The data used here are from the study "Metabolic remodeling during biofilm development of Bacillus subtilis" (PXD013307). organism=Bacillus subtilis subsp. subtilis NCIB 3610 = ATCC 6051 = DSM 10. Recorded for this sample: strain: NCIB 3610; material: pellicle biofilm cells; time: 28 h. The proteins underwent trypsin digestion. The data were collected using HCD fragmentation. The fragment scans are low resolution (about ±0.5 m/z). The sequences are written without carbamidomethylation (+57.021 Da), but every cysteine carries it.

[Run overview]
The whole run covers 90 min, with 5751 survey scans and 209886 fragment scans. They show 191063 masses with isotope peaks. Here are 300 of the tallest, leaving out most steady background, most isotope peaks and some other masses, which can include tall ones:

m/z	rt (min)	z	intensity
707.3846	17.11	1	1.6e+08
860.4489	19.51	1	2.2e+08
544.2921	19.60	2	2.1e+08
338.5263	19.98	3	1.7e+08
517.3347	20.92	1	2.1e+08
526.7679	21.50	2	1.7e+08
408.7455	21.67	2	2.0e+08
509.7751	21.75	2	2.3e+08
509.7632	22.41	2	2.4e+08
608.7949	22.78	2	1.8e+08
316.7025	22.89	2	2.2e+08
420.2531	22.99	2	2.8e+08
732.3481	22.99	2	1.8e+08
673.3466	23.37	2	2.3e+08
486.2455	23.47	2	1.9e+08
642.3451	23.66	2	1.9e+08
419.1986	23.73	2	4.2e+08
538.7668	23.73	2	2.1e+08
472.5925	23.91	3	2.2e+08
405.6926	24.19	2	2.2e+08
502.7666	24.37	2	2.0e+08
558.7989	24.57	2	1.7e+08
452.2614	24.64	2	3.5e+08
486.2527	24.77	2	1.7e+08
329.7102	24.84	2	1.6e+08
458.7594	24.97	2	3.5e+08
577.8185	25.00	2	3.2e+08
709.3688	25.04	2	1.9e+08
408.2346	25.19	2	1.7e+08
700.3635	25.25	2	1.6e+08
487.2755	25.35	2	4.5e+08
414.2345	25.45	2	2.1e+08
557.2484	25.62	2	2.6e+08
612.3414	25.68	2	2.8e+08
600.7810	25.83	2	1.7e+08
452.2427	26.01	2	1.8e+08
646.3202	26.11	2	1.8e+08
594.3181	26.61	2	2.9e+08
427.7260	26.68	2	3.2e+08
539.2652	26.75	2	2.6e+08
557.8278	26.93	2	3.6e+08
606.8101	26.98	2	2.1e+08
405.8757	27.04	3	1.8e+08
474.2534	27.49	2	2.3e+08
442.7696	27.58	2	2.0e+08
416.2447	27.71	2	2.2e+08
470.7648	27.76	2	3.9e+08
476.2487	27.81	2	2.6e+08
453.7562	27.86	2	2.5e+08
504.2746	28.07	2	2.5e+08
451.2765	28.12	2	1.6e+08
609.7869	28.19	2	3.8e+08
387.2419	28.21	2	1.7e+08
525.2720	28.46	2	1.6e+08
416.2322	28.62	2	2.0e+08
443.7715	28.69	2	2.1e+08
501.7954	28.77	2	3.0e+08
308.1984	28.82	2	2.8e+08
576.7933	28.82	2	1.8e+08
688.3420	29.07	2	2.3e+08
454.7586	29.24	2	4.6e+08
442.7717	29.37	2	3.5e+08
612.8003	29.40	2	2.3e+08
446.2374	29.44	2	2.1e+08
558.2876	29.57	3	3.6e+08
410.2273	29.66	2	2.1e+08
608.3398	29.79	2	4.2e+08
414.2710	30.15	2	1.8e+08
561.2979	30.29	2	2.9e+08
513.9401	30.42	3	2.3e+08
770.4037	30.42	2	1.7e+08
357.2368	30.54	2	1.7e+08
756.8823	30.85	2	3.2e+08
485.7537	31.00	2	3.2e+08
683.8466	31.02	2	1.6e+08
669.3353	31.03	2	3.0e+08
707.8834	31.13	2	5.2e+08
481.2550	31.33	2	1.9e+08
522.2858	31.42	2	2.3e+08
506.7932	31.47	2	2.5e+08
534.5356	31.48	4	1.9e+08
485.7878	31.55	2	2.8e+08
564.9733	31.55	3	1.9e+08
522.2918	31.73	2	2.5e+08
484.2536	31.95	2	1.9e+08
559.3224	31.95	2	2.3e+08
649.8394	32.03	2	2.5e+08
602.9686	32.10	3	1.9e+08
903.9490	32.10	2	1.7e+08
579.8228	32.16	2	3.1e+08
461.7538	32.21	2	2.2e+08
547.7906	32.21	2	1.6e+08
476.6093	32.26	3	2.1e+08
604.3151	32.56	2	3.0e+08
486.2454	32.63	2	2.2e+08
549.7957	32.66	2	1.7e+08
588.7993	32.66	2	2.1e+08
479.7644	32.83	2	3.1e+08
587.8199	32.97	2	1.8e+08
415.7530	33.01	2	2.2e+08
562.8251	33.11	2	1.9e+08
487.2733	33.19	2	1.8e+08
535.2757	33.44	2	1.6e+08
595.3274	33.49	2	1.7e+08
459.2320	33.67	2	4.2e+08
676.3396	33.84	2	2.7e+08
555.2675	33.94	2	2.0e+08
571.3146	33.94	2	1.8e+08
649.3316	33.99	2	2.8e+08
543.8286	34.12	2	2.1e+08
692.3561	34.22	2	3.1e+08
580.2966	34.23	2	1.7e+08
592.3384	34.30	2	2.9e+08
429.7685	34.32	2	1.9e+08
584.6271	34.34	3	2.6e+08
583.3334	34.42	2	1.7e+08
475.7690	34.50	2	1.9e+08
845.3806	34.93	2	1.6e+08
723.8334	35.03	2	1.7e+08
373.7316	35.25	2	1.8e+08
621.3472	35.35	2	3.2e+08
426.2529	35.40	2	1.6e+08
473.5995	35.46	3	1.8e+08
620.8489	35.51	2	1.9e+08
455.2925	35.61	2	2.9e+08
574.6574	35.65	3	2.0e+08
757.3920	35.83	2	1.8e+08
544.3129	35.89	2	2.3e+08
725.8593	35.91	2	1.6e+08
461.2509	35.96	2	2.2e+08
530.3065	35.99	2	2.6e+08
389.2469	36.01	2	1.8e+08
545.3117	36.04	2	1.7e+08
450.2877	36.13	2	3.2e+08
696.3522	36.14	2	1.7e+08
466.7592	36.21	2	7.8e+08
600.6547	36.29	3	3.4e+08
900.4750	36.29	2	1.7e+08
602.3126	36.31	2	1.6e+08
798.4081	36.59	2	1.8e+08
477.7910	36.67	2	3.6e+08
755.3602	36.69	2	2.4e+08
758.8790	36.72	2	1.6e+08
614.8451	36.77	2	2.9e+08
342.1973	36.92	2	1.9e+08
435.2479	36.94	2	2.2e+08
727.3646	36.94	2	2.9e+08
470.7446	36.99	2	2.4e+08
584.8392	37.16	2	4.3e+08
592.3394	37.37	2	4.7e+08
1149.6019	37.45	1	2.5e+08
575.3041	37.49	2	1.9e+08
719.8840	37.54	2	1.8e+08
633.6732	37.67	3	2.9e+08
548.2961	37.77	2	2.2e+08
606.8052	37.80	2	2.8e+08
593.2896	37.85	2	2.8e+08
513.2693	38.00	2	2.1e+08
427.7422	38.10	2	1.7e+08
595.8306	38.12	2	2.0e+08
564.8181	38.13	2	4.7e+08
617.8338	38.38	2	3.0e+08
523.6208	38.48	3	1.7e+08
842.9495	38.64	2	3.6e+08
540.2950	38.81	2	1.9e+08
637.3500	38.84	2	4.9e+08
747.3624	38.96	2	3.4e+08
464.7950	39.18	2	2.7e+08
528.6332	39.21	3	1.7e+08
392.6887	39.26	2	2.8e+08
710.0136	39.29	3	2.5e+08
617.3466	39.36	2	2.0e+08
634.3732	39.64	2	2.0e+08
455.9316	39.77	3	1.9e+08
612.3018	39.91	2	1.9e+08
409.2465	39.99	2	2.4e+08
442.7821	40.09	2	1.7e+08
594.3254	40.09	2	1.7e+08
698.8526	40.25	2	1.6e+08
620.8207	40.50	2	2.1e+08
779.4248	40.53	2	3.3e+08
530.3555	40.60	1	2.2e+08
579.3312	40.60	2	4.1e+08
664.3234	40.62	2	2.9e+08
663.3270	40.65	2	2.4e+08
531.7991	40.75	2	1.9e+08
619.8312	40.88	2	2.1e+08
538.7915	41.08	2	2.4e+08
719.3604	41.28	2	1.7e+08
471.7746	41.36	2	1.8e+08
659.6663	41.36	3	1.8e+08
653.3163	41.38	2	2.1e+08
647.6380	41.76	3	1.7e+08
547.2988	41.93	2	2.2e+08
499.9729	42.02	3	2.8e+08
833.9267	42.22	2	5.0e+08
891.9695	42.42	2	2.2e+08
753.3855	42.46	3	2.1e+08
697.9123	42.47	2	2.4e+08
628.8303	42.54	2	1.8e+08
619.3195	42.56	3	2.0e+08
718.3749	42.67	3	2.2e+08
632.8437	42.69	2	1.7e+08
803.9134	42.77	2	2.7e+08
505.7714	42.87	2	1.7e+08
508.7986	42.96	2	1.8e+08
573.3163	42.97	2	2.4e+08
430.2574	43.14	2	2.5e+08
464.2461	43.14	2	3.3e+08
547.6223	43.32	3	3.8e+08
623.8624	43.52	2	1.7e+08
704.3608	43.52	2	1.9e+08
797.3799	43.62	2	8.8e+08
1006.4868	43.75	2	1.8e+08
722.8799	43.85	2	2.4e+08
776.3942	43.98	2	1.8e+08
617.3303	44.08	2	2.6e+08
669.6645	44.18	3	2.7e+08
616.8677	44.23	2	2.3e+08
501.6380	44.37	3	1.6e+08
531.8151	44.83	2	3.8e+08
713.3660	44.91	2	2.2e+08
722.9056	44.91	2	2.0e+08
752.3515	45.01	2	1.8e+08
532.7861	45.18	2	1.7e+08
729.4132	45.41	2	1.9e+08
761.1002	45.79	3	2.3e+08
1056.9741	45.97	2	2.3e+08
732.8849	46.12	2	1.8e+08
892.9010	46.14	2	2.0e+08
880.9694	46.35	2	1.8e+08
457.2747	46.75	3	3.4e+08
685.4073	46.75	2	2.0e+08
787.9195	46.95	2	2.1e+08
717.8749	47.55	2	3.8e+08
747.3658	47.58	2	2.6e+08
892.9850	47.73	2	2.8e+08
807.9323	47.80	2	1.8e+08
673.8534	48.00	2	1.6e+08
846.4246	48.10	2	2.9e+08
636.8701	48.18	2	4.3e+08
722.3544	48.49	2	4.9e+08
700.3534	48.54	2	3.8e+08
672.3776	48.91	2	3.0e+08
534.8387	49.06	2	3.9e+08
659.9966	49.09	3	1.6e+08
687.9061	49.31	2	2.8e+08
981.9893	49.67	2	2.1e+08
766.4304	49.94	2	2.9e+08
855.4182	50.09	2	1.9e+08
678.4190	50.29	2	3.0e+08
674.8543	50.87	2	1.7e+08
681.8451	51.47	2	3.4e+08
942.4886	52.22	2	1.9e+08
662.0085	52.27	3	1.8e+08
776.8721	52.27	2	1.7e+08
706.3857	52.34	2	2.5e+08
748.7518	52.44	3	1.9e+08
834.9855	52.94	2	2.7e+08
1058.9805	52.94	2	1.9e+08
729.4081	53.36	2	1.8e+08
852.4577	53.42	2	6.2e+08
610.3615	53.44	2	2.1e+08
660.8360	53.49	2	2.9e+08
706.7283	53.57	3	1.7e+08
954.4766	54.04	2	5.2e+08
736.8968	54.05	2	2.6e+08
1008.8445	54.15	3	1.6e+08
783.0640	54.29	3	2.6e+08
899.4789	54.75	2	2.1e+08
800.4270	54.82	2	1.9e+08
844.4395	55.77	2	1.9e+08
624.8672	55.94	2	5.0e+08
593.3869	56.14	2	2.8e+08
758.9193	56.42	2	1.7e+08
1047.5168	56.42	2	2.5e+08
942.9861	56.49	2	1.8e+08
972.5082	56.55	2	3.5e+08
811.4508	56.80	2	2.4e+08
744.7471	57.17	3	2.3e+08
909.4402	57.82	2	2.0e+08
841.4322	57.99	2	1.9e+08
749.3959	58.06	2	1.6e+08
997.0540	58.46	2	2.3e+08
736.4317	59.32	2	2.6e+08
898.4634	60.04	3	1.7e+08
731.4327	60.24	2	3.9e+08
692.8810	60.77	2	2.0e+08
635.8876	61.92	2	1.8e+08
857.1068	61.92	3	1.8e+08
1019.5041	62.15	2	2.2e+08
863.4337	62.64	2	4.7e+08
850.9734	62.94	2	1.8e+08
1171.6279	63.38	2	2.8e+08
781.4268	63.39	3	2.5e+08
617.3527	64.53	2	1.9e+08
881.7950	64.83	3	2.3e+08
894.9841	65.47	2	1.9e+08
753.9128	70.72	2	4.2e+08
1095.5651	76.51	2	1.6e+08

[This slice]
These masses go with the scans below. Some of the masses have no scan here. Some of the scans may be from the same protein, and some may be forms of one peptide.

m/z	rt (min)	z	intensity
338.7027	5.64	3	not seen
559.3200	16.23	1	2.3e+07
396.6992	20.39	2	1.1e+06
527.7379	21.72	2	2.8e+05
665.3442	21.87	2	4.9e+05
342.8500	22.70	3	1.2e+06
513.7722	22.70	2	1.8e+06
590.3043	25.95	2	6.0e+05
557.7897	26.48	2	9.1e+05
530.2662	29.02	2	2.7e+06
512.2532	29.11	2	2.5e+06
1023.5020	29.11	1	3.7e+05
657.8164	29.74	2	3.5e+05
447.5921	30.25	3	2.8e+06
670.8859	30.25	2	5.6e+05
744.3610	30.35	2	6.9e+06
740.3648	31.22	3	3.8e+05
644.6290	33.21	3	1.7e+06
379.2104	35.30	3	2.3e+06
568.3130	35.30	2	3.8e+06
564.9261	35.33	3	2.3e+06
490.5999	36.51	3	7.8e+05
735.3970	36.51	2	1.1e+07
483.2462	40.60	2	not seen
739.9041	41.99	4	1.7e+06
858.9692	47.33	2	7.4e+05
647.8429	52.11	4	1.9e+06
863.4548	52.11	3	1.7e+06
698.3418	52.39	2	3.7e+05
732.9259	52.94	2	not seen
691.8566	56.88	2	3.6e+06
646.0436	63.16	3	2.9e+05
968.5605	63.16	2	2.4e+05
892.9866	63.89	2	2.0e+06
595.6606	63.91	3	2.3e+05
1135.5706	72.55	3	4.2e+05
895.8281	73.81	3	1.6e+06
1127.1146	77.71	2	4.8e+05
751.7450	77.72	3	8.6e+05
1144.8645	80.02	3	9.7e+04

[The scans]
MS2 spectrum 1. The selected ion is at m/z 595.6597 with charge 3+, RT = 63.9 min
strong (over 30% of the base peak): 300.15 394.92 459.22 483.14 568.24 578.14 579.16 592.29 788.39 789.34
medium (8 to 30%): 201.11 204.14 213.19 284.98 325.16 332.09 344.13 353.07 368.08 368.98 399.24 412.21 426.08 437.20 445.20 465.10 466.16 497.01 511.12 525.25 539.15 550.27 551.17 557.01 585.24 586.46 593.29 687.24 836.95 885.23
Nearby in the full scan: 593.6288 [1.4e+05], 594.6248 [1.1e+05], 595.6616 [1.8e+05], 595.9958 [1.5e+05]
Proposed sequence: GIELPDMAGLPVFIGAGK
Conf.: 0.90
Could also be: none found
What each peak is: 204.14: y2, 300.15: b3, 332.09: y4, 394.92: y8 2+, 445.20: y5, 592.29: y6, 593.29: y6 iso1, 687.24: y14 2+, 788.39: y8, 789.34: y8 iso1

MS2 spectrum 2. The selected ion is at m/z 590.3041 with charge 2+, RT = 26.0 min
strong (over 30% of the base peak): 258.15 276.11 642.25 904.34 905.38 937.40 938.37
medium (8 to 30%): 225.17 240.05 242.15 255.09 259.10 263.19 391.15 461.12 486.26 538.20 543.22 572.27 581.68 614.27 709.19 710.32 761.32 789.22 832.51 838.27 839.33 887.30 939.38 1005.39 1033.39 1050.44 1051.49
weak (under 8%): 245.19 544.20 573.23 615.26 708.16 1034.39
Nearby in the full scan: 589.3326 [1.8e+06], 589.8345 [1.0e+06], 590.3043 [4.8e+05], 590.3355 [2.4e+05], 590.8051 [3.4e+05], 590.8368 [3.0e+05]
Proposed sequence: RLSEGVFDEK
Conf.: 0.99
Could also be: none found
What each peak is: 242.15: a2, 276.11: y2, 391.15: y3, 486.26: b4, 538.20: y4, 543.22: b5, 544.20: b5 iso1, 614.27: a6, 642.25: b6, 761.32: a7, 789.22: b7, 887.30: b8-NH3, 904.34: b8, 905.38: b8 iso1, 1005.39: y9-H2O or a9, 1033.39: b9, 1034.39: b9 iso1

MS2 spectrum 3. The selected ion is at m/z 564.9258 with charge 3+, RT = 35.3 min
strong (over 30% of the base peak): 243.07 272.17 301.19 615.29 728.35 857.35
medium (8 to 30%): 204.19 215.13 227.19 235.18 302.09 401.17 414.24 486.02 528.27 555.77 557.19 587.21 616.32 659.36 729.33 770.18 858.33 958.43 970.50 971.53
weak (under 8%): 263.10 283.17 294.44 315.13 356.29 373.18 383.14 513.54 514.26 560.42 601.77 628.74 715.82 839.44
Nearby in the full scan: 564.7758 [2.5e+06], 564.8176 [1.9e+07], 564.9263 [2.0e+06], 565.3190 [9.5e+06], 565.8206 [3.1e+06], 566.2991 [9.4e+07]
Proposed sequence: DFIDEAAETHQFNR
Conf.: 0.60
Could also be: none found
What each peak is: 235.18: a2, 263.10: b2, 272.17: y2-NH3, 528.27: y9-H2O 2+, 601.77: y10 2+, 659.36: y11 2+, 715.82: y12 2+

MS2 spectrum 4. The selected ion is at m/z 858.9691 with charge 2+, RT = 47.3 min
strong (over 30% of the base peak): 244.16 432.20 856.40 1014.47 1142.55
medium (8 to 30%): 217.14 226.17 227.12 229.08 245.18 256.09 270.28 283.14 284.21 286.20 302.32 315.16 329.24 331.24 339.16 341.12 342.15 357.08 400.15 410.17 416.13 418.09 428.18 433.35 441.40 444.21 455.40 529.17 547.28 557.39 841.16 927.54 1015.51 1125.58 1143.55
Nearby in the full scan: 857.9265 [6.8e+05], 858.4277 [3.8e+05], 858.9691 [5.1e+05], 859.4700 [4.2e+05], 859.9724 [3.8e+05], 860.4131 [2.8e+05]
Proposed sequence: TAALAFQSAPVLDGTVR
Conf.: 0.99
Could also be: none found
What each peak is: 226.17: b3-H2O, 244.16: b3, 256.09: y2-H2O, 329.24: a4, 339.16: b4-H2O, 357.08: b4, 400.15: a5, 410.17: b5-H2O, 428.18: b5, 432.20: y4, 433.35: y4 iso1, 455.40: y9-H2O 2+, 529.17: y5-H2O, 547.28: y5 or a6, 557.39: b6-H2O, 856.40: y8, 927.54: y9, 1014.47: y10, 1015.51: y10 iso1, 1142.55: y11, 1143.55: y11 iso1

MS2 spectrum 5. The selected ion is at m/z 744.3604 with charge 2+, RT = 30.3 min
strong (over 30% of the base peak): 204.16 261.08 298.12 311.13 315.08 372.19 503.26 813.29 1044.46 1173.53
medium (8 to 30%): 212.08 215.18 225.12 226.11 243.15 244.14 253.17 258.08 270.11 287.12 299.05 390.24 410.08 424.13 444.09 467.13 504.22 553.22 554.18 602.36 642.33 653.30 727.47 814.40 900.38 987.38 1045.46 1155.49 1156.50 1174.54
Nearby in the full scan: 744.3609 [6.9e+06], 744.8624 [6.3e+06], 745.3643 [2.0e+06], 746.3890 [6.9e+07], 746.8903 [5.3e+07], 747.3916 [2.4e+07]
Proposed sequence: WQEGSSPNVLENK
Conf.: 0.99
Could also be: none found
What each peak is: 243.15: y2-H2O, 244.14: y2-NH3, 261.08: y2, 287.12: a2, 298.12: b2-NH3, 315.08: b2, 390.24: y3, 444.09: b3, 503.26: y4, 504.22: y4 iso1, 602.36: y5, 642.33: y12-H2O 2+, 813.29: y7, 814.40: y7 iso1, 900.38: y8, 987.38: y9, 1044.46: y10, 1045.46: y10 iso1, 1155.49: y11-H2O, 1173.53: y11, 1174.54: y11 iso1

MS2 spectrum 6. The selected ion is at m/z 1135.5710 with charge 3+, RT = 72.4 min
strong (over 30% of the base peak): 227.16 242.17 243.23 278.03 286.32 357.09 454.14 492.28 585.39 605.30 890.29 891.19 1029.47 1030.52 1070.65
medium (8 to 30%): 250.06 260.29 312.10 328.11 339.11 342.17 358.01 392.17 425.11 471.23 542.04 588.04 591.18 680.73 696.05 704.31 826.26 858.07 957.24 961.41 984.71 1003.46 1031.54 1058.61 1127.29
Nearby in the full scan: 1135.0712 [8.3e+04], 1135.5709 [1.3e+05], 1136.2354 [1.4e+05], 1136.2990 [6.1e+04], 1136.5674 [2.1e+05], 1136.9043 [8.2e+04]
Proposed sequence: no reliable match

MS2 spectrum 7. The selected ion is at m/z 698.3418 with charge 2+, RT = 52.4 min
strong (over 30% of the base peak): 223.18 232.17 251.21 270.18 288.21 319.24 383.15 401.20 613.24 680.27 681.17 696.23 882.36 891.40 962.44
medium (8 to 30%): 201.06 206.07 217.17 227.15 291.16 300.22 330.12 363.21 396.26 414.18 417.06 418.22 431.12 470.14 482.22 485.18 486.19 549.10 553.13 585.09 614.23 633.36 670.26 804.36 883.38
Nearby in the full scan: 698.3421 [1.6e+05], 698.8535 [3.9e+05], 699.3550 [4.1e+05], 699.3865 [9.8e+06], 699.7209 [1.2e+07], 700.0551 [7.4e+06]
Proposed sequence: IADTIWFMADGR
Conf.: 0.99
Could also be: none found
What each peak is: 232.17: y2, 300.22: b3, 330.12: y3-NH3, 383.15: b4-H2O, 401.20: b4, 418.22: y4, 549.10: y5 or y9 2+, 696.23: y6, 882.36: y7, 883.38: y7 iso1

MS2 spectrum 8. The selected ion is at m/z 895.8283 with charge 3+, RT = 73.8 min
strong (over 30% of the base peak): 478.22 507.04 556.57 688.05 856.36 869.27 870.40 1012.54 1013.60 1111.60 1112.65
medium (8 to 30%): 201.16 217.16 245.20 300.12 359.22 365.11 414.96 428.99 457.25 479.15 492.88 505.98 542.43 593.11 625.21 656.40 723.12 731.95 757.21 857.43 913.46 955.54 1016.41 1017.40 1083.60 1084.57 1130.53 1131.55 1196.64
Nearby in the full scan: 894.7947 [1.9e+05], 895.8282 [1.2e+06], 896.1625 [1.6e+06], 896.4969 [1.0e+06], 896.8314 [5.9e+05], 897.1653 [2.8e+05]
Proposed sequence: LYRVPAGVVGVISPFNFPFFLSMK
Conf.: 0.99
Could also be: none found
What each peak is: 217.16: b3 2+, 365.11: y3, 428.99: b8 2+, 478.22: y4, 479.15: y4 iso1, 507.04: b10 2+, 556.57: b11 2+, 625.21: y5, 656.40: b13 2+, 688.05: y11 2+, 856.36: b8, 857.43: b8 iso1, 869.27: y7, 870.40: y7 iso1, 955.54: b9, 1012.54: b10, 1013.60: b10 iso1, 1016.41: y8, 1083.60: a11, 1111.60: b11, 1112.65: b11 iso1, 1130.53: y9

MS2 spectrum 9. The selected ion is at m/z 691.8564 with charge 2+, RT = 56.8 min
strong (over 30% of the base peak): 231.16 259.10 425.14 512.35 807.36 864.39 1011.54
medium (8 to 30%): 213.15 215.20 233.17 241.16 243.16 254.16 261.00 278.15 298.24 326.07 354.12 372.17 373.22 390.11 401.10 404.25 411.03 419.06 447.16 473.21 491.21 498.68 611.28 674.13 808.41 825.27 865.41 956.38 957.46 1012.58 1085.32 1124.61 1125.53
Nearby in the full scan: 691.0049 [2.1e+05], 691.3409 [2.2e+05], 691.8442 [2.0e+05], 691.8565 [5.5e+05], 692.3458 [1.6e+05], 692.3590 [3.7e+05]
Proposed sequence: EELFGPVVSFMK
Conf.: 0.99
Could also be: none found
What each peak is: 231.16: a2, 241.16: b2-H2O, 259.10: b2, 278.15: y2, 354.12: b3-H2O, 372.17: b3, 404.25: y7 2+, 425.14: y3, 491.21: a4, 512.35: y4, 611.28: y5, 807.36: y7, 808.41: y7 iso1, 864.39: y8, 865.41: y8 iso1, 1011.54: y9, 1012.58: y9 iso1, 1124.61: y10, 1125.53: y10 iso1

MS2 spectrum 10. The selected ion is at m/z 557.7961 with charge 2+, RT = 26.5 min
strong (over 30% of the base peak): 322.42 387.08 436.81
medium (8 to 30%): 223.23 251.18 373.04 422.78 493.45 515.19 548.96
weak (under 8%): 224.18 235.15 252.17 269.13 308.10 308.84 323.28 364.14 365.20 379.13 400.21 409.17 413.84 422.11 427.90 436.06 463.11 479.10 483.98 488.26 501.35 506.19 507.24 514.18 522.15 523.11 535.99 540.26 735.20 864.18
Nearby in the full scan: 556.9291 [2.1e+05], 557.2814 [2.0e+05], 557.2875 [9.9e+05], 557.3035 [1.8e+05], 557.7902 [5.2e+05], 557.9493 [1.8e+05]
Proposed sequence: unknown

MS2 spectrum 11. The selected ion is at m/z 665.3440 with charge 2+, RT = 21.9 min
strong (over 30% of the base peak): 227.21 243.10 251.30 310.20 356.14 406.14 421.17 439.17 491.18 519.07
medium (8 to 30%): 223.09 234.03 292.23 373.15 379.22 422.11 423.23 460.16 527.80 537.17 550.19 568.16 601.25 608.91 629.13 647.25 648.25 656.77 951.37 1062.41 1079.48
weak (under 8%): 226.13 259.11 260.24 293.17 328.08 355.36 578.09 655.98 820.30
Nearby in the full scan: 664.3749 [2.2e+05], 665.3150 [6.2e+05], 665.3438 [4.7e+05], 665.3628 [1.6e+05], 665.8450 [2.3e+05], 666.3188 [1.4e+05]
Proposed sequence: LHQSQLYSPEK
Conf.: 0.99
Could also be: none found
What each peak is: 223.09: a2, 234.03: b2-NH3, 251.30: b2, 259.11: y2-NH3, 356.14: y3-NH3, 373.15: y3, 379.22: b3, 460.16: y4, 527.80: b9 2+, 608.91: y10 2+, 951.37: y8, 1062.41: y9-NH3, 1079.48: y9

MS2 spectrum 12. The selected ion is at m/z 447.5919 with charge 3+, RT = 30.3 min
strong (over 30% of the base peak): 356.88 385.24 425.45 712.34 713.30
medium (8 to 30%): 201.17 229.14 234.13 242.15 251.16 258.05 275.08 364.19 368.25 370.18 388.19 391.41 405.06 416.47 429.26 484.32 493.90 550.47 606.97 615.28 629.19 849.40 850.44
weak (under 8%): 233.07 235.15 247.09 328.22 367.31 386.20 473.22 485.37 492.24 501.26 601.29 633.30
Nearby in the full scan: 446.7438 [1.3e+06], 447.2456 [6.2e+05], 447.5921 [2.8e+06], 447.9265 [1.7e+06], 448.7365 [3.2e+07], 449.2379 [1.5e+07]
Proposed sequence: GAILHHPMVPIR
Conf.: 0.99
Could also be: none found
What each peak is: 242.15: b3, 247.09: b5 2+, 356.88: y6 2+, 364.19: b7 2+, 368.25: y3-NH3, 385.24: y3, 386.20: y3 iso1, 405.06: y10 3+, 425.45: y7 2+, 429.26: b8 2+, 484.32: y4, 485.37: y4 iso1, 492.24: b5, 493.90: y8 2+, 550.47: y9 2+, 606.97: y10 2+, 615.28: y5, 629.19: b6, 633.30: y11-H2O 2+, 712.34: y6, 713.30: y6 iso1, 849.40: y7, 850.44: y7 iso1

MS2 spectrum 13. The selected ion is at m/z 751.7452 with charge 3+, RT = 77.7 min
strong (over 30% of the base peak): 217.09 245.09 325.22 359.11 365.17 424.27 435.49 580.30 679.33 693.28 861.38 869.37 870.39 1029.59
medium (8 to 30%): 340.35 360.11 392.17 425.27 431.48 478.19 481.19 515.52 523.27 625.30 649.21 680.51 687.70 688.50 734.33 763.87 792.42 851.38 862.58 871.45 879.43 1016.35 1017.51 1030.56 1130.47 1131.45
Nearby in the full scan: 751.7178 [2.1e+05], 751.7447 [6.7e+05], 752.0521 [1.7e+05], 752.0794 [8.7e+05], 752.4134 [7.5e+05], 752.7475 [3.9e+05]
Against scan 8, the neutral mass is about 432.25 Da lighter. Shared peaks include scan 8's y3, y4, y5, y7, y8, y9 and y11 2+. Shifted by that mass, divided by the ion's charge: scan 8's b8 to 424.27 (b5 here), b9 to 523.27 (b6 here), b10 to 580.30 (b7 here), b11 to 679.33 (b8 here), b11 2+ to 340.35 (b8 2+ here).
Proposed sequence: VPAGVVGVISPFNFPFFLSMK
Conf.: 0.99
Could also be: none found
What each peak is: 325.22: b4, 340.35: b8 2+, 365.17: y3, 424.27: b5, 425.27: b5 iso1, 431.48: b10-H2O 2+, 478.19: y4, 523.27: b6, 580.30: b7, 625.30: y5, 679.33: b8, 680.51: b8 iso1, 687.70: y11 2+, 693.28: b14 2+, 792.42: b9, 851.38: y7-H2O, 869.37: y7, 870.39: y7 iso1, 879.43: b10, 1016.35: y8, 1130.47: y9

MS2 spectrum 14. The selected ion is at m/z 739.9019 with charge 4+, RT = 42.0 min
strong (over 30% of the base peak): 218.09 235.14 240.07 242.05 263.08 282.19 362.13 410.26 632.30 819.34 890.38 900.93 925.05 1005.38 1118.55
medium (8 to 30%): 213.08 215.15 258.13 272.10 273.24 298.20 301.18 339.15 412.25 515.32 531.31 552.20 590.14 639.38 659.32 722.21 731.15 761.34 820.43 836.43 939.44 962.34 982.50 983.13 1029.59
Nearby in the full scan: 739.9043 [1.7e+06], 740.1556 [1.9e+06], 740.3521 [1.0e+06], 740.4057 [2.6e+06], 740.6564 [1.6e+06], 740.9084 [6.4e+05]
Proposed sequence: SVAPALGAGNGVVLKPHEETPICGGTLIAK
Conf.: 0.60
Could also be: none found
What each peak is: 218.09: y2, 240.07: b3-H2O, 258.13: b3, 273.24: y5 2+, 410.26: y8 2+, 515.32: y10 2+, 639.38: a8, 659.32: y7, 819.34: y8, 982.50: y18 2+, 1029.59: y10

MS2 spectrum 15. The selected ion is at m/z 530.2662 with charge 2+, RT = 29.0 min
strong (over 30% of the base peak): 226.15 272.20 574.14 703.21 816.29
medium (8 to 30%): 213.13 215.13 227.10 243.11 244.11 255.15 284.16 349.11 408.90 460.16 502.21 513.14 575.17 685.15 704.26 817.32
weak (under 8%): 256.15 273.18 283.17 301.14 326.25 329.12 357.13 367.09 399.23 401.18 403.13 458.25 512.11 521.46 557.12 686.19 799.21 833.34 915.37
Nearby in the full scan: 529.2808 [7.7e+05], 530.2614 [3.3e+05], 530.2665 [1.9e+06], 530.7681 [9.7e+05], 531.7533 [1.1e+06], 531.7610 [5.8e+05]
Proposed sequence: GSVLENGMPR
Conf.: 0.99
Could also be: none found
What each peak is: 226.15: b3-H2O, 244.11: b3, 255.15: y2-NH3, 272.20: y2, 329.12: a4, 357.13: b4, 403.13: y3, 408.90: y7 2+, 460.16: y4, 502.21: y9 2+, 557.12: y5-NH3, 574.14: y5, 575.17: y5 iso1, 685.15: y6-H2O, 703.21: y6, 704.26: y6 iso1, 799.21: y7-NH3, 816.29: y7, 817.32: y7 iso1, 915.37: y8

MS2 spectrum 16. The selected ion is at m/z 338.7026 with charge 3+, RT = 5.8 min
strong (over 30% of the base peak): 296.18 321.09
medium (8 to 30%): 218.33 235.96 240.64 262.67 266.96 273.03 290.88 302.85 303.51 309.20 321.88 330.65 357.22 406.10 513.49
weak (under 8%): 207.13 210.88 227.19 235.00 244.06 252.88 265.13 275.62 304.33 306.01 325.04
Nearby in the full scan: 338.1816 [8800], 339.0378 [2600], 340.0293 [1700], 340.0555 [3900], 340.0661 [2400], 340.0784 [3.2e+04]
Proposed sequence: not identified

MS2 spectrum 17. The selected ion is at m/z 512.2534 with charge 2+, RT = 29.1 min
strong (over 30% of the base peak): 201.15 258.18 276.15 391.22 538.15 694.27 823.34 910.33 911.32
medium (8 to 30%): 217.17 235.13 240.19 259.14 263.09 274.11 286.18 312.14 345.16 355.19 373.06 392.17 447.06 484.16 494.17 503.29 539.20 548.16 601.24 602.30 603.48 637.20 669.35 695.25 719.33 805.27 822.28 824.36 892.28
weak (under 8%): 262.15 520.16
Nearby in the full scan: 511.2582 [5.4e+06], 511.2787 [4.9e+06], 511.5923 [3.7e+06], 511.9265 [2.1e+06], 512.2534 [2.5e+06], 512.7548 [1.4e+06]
Against scan 2, this peptide measures about 156.10 Da lighter. Shared peaks include scan 2's y2, y3 and y4.
Proposed sequence: LSEGVFDEK
Conf.: 0.99
Could also be: none found
What each peak is: 201.15: b2, 276.15: y2, 312.14: b3-H2O, 391.22: y3, 392.17: y3 iso1, 503.29: precursor-H2O 2+, 520.16: y4-H2O, 538.15: y4, 539.20: y4 iso1, 637.20: y5, 694.27: y6, 695.25: y6 iso1, 823.34: y7, 824.36: y7 iso1, 910.33: y8, 911.32: y8 iso1

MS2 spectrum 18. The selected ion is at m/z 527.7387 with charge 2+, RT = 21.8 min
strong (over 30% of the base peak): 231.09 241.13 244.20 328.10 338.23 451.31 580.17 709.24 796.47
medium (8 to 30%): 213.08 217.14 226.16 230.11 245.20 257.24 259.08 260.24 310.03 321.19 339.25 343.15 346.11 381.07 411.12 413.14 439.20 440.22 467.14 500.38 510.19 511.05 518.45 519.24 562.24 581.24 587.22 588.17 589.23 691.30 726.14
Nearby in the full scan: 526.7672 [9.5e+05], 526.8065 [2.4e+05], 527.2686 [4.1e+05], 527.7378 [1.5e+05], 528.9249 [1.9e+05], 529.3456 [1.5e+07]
Proposed sequence: EESEELYR
Conf.: 0.99
Could also be: none found
What each peak is: 231.09: a2, 241.13: b2-H2O, 259.08: b2, 321.19: y2-NH3, 328.10: b3-H2O, 338.23: y2, 346.11: b3, 451.31: y3, 562.24: y4-H2O, 580.17: y4, 581.24: y4 iso1, 691.30: y5-H2O, 709.24: y5, 796.47: y6

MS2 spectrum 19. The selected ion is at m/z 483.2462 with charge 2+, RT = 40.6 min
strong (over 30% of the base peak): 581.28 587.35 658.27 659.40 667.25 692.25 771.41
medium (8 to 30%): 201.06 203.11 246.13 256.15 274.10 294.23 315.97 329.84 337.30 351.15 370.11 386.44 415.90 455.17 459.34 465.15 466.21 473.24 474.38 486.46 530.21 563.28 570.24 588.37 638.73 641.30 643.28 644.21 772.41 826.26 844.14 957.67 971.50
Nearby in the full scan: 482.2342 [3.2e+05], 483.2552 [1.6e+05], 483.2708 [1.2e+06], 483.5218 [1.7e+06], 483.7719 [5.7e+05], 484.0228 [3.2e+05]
Proposed sequence: SWEAVFAR
Conf.: 0.90
Could also be: none found
What each peak is: 246.13: y2 or a2, 256.15: b2-H2O, 274.10: b2, 563.28: y5, 692.25: y6

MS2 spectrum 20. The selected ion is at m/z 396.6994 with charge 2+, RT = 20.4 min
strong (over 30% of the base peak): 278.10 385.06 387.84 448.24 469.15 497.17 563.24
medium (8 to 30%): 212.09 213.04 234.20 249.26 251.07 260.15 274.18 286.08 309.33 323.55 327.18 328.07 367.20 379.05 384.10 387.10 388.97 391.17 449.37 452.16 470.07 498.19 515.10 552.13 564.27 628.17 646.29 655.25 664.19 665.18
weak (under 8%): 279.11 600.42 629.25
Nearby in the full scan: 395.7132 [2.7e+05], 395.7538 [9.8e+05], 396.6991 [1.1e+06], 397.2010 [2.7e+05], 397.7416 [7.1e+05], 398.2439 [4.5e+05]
Proposed sequence: QTDGLMK
Conf.: 0.99
Could also be: none found
What each peak is: 212.09: b2-H2O, 213.04: b2-NH3, 260.15: y2-H2O, 278.10: y2, 327.18: b3-H2O, 328.07: b3-NH3, 384.10: b4-H2O, 385.06: b4-NH3, 387.84: precursor-H2O 2+, 391.17: y3, 448.24: y4, 449.37: y4 iso1, 497.17: b5-H2O, 563.24: y5, 564.27: y5 iso1, 628.17: b6-H2O, 646.29: b6, 664.19: y6

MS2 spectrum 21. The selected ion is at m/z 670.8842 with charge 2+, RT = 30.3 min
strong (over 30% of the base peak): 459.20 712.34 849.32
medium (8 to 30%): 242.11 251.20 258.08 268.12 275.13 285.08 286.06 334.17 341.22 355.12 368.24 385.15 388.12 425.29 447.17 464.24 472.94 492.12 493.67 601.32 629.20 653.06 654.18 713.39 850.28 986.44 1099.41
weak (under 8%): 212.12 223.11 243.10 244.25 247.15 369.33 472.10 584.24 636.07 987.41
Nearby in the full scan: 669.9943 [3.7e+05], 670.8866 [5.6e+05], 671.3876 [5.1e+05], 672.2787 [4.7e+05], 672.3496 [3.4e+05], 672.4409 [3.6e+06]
The same neutral mass as scan 12, at another charge and at about the same time. Shared peaks include scan 12's b3, b5, b6, y3, y6, y7, y7 2+ and y8 2+.
Proposed sequence: GAILHHPMVPIR
Conf.: 0.99
Could also be: none found
What each peak is: 242.11: b3, 355.12: b4, 368.24: y3-NH3, 385.15: y3, 425.29: y7 2+, 464.24: a5, 492.12: b5, 493.67: y8 2+, 584.24: b11 2+, 629.20: b6, 712.34: y6, 713.39: y6 iso1, 849.32: y7, 850.28: y7 iso1, 986.44: y8, 987.41: y8 iso1, 1099.41: y9

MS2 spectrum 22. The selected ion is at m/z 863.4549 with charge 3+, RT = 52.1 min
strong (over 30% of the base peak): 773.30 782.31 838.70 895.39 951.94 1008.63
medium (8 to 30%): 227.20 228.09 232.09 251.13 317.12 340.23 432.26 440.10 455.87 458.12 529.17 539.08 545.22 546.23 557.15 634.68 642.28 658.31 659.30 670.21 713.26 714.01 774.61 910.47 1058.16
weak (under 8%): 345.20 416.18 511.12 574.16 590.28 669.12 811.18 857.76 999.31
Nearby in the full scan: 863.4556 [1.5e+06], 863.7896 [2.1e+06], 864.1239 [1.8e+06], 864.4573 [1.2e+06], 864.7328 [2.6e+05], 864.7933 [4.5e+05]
Proposed sequence: GTSDNVLLLLHGTGGNEHDLLSLGR
Conf.: 0.99
Could also be: none found
What each peak is: 232.09: y2, 345.20: y3, 432.26: y4, 455.87: y8 2+, 458.12: b5-NH3, 545.22: y5, 557.15: b6-NH3, 574.16: b6, 634.68: y12 2+ or y18 3+, 658.31: y6, 659.30: y6 iso1, 669.12: b7-H2O, 670.21: b7-NH3, 713.26: y14 2+, 773.30: y7, 782.31: y15 2+ or b8-H2O, 838.70: y16 2+, 895.39: y17 2+ or b9-H2O, 910.47: y8, 951.94: y18 2+

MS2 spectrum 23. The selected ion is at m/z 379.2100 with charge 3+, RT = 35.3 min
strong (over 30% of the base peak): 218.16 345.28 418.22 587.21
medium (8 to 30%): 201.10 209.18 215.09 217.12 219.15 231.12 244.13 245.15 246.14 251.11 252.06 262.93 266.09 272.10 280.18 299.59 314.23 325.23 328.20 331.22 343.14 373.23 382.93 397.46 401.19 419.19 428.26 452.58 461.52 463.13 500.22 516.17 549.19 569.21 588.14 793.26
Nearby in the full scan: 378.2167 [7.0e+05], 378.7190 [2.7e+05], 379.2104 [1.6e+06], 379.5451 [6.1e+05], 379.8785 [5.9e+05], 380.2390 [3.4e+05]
Proposed sequence: DVKPFMSIAK
Conf.: 0.99
Could also be: none found
What each peak is: 201.10: y2-NH3, 215.09: b2, 218.16: y2, 325.23: b3-H2O, 331.22: y3, 343.14: b3, 373.23: precursor-H2O 3+, 397.46: y7 2+, 401.19: y4-NH3, 418.22: y4, 419.19: y4 iso1, 461.52: y8 2+, 549.19: y5, 587.21: b5, 588.14: b5 iso1, 793.26: y7

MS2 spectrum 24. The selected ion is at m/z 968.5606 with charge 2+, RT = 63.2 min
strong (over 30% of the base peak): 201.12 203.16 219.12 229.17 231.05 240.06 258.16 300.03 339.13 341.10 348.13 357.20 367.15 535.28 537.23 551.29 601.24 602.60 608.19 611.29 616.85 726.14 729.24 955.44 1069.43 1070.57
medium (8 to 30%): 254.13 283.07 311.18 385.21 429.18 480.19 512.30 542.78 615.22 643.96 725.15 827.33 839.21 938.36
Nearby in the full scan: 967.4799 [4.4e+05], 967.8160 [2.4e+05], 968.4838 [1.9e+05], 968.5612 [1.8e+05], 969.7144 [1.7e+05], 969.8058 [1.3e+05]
Proposed sequence: GIPVGLLASETALISEPLR
Conf.: 0.90
Could also be: none found
What each peak is: 240.06: a3, 367.15: b4, 385.21: y3, 537.23: b6, 601.24: y5, 608.19: y11 2+, 643.96: y12 2+, 827.33: y7

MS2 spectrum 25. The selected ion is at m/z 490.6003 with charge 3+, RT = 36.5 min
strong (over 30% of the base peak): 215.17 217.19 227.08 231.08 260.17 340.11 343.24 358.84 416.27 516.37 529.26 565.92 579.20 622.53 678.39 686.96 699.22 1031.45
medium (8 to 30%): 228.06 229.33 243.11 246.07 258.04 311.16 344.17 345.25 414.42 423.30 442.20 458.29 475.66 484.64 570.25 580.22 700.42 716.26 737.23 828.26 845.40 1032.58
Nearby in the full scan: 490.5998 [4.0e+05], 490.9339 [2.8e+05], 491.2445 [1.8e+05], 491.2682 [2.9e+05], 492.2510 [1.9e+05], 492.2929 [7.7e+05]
Proposed sequence: TVEQAIEEGAVPVK
Conf.: 0.99
Could also be: none found
What each peak is: 246.07: y2, 343.24: y3, 442.20: y4, 458.29: b4, 484.64: precursor-H2O 3+, 529.26: b5, 570.25: y6, 699.22: y7, 828.26: y8

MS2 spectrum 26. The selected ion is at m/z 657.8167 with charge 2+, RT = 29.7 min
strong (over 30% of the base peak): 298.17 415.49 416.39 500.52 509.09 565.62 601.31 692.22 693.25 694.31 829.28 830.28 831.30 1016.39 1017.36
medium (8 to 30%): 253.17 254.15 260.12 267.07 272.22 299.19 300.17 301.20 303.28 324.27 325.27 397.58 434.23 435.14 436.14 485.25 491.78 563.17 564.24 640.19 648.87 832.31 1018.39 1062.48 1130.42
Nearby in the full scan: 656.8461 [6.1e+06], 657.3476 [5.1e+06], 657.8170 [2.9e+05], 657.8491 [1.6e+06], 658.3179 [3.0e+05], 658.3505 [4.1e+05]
Proposed sequence: unknown

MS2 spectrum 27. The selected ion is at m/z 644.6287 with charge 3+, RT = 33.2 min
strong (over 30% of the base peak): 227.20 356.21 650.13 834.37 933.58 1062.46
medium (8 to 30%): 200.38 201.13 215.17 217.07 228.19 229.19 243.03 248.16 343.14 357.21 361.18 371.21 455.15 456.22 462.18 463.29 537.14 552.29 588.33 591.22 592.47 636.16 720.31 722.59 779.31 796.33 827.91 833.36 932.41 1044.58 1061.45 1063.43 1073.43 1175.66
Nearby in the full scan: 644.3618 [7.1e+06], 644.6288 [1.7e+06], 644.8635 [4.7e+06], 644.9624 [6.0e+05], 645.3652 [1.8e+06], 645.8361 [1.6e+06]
Proposed sequence: YDPLCTKEESEELYR
Conf.: 0.90
Could also be: none found
What each peak is: 552.29: y13 3+, 722.59: y11 2+, 779.31: y6-NH3 or y12 2+, 796.33: y6

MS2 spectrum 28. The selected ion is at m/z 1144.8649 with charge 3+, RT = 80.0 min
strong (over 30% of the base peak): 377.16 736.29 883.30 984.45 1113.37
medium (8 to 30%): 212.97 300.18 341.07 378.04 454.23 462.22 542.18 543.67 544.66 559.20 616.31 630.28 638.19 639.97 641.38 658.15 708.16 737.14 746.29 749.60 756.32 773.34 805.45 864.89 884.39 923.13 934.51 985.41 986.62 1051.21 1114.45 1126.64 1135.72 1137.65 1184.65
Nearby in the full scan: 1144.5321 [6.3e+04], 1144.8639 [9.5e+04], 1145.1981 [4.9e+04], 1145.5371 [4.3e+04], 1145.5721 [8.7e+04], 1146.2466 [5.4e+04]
Proposed sequence: DFNLSVFDLEEDPLDQAIADAETFPFMGER selected as M+1
Conf.: 0.90
Could also be: none found
What each peak is: 377.16: b3, 462.22: a4, 559.20: b5-H2O, 736.29: y6, 737.14: y6 iso1, 805.45: b7-H2O, 883.30: y7, 884.39: y7 iso1, 984.45: y8, 985.41: y8 iso1, 1113.37: y9, 1114.45: y9 iso1, 1126.64: y20 2+, 1184.65: y10

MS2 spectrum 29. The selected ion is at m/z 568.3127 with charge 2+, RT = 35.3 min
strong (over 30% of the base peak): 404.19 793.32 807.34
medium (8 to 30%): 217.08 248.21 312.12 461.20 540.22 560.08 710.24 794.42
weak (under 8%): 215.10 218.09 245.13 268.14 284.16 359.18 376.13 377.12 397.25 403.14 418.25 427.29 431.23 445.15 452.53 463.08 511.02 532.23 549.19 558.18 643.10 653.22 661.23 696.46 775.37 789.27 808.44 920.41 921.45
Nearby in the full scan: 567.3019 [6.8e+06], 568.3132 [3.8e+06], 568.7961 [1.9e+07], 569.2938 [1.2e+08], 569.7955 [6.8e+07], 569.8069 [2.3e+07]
The same neutral mass as scan 23, in a different charge state and at about the same time. Shared peaks include that scan's b2, y4, y5, y7, y7 2+ and y8 2+.
Proposed sequence: DVKPFMSIAK
Conf.: 0.99
Could also be: none found
What each peak is: 215.10: b2, 397.25: y7 2+, 418.25: y4, 461.20: y8 2+, 532.23: y5-NH3, 549.19: y5, 560.08: precursor-NH3 2+, 696.46: y6, 775.37: y7-H2O, 793.32: y7, 794.42: y7 iso1

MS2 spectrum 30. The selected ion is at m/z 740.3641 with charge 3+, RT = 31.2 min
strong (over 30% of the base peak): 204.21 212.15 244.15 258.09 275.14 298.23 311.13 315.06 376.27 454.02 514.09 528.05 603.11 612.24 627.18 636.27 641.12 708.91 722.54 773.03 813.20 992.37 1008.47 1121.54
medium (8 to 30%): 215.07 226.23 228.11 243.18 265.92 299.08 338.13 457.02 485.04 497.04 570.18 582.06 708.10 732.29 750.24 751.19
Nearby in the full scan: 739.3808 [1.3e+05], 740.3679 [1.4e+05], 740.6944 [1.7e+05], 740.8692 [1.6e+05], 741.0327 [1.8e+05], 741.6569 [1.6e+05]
Against scan 5, this peptide measures about 731.36 Da heavier. Shared peaks include that scan's b2. Moved by the same mass: that scan's y2 to 992.37 (y8 here), y3 to 1121.54 (y9 here).
Proposed sequence: WQEGSSPNVLENKNPYTQK
Conf.: 0.90
Could also be: none found
What each peak is: 275.14: y2, 315.06: b2, 338.13: b6 2+, 376.27: y3, 497.04: y8 2+, 570.18: b5-H2O, 636.27: y5, 732.29: y6-H2O, 750.24: y6, 773.03: y13 2+, 992.37: y8, 1121.54: y9

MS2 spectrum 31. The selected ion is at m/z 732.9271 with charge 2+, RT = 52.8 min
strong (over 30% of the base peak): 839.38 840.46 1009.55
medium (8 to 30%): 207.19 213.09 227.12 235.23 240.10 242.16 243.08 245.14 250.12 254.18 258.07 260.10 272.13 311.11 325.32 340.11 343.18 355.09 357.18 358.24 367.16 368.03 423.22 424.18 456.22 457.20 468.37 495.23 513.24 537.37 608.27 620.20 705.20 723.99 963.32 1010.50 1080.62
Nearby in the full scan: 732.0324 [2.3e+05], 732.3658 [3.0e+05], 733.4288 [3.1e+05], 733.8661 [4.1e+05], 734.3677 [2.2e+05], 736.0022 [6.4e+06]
Proposed sequence: LASLAGLPPELLDR
Conf.: 0.90
Could also be: none found
What each peak is: 254.18: b3-H2O, 272.13: b3, 357.18: a4, 367.16: b4-H2O, 456.22: b5, 495.23: b6-H2O, 513.24: b6, 608.27: b7-H2O, 723.99: precursor-H2O 2+, 839.38: y7, 840.46: y7 iso1, 1009.55: y9, 1010.50: y9 iso1, 1080.62: y10

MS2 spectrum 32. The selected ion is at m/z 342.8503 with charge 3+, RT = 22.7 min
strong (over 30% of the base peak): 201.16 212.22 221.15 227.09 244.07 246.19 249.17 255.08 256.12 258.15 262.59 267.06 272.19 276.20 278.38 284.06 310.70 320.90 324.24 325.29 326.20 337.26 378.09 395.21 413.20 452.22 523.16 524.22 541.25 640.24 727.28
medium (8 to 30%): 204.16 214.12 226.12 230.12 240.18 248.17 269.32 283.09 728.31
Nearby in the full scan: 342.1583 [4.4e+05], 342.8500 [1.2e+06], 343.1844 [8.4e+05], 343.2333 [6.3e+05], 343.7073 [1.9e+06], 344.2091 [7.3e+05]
Proposed sequence: WISVQHEK
Conf.: 0.99
Could also be: none found
What each peak is: 214.12: y5 3+, 244.07: b4 2+, 272.19: a2, 276.20: y2, 320.90: y5 2+, 413.20: y3, 541.25: y4, 640.24: y5, 727.28: y6, 728.31: y6 iso1

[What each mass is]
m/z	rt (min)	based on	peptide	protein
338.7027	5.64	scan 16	unlabelled	-
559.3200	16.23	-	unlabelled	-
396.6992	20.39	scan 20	QTDGLMK	yfmT
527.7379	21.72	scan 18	EESEELYR	mhqD
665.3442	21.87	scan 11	LHQSQLYSPEK	yjkB
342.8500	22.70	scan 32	WISVQHEK	yfmT
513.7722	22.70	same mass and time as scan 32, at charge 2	WISVQHEK	yfmT
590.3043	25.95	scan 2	RLSEGVFDEK	mhqD
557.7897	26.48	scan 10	unlabelled	-
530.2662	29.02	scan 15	GSVLENGMPR	mhqD
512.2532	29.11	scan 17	LSEGVFDEK	mhqD
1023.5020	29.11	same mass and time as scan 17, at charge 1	LSEGVFDEK	mhqD
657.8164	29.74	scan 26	unlabelled	-
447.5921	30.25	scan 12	GAILHHPMVPIR	mhqD
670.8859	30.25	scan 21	GAILHHPMVPIR	mhqD
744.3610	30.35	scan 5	WQEGSSPNVLENK	yfmT
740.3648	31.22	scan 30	WQEGSSPNVLENKNPYTQK	yfmT
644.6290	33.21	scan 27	YDPLCTKEESEELYR	mhqD
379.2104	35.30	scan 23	DVKPFMSIAK	yfmT
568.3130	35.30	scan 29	DVKPFMSIAK	yfmT
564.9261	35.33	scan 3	DFIDEAAETHQFNR (uncertain)	mhqD, if the peptide is right
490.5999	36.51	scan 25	TVEQAIEEGAVPVK	yfmT
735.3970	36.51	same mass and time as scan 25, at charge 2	TVEQAIEEGAVPVK	yfmT
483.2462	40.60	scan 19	SWEAVFAR	yxaF
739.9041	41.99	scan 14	SVAPALGAGNGVVLKPHEETPICGGTLIAK (uncertain)	yfmT, if the peptide is right
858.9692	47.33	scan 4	TAALAFQSAPVLDGTVR	yjkB
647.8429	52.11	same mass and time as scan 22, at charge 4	GTSDNVLLLLHGTGGNEHDLLSLGR	mhqD
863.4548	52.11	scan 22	GTSDNVLLLLHGTGGNEHDLLSLGR	mhqD
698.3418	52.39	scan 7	IADTIWFMADGR	yjkB
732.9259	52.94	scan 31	LASLAGLPPELLDR	yjkB
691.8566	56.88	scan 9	EELFGPVVSFMK	yfmT
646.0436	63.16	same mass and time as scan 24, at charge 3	GIPVGLLASETALISEPLR	yxaF
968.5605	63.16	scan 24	GIPVGLLASETALISEPLR	yxaF
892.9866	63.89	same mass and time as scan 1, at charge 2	GIELPDMAGLPVFIGAGK	mhqD
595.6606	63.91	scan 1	GIELPDMAGLPVFIGAGK	mhqD
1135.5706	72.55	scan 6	unlabelled	-
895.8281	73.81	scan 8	LYRVPAGVVGVISPFNFPFFLSMK	yfmT
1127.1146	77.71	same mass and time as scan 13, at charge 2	VPAGVVGVISPFNFPFFLSMK	yfmT
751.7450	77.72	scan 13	VPAGVVGVISPFNFPFFLSMK	yfmT
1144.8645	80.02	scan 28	DFNLSVFDLEEDPLDQAIADAETFPFMGER selected as M+1	holA

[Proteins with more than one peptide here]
- Scans 1, 2, 12, 15, 17, 18, 21, 22 and 27: 8 peptides of Putative hydrolase MhqD (mhqD, O34842). These scans cover residues 8-32, 45-54, 58-67 and 119-163 of its 200 residues. Scan 3 may belong here too.
- Scans 4, 7, 11 and 31: 4 peptides of Putative ABC transporter ATP-binding protein YjkB (yjkB, O34756). These scans cover residues 91-107, 116-140 and 211-222 of its 250 residues.
- Scans 5, 8, 9, 13, 20, 23, 25, 29, 30 and 32: 9 peptides of Benzaldehyde dehydrogenase YfmT (yfmT, O06478). These scans cover residues 16-34, 139-162, 334-354, 370-391 and 473-480 of its 485 residues. Scan 14 may belong here too.
- Scans 19 and 24: 2 peptides of Uncharacterized HTH-type transcriptional regulator YxaF (yxaF, P42105). These scans cover residues 103-121 and 130-137 of its 191 residues.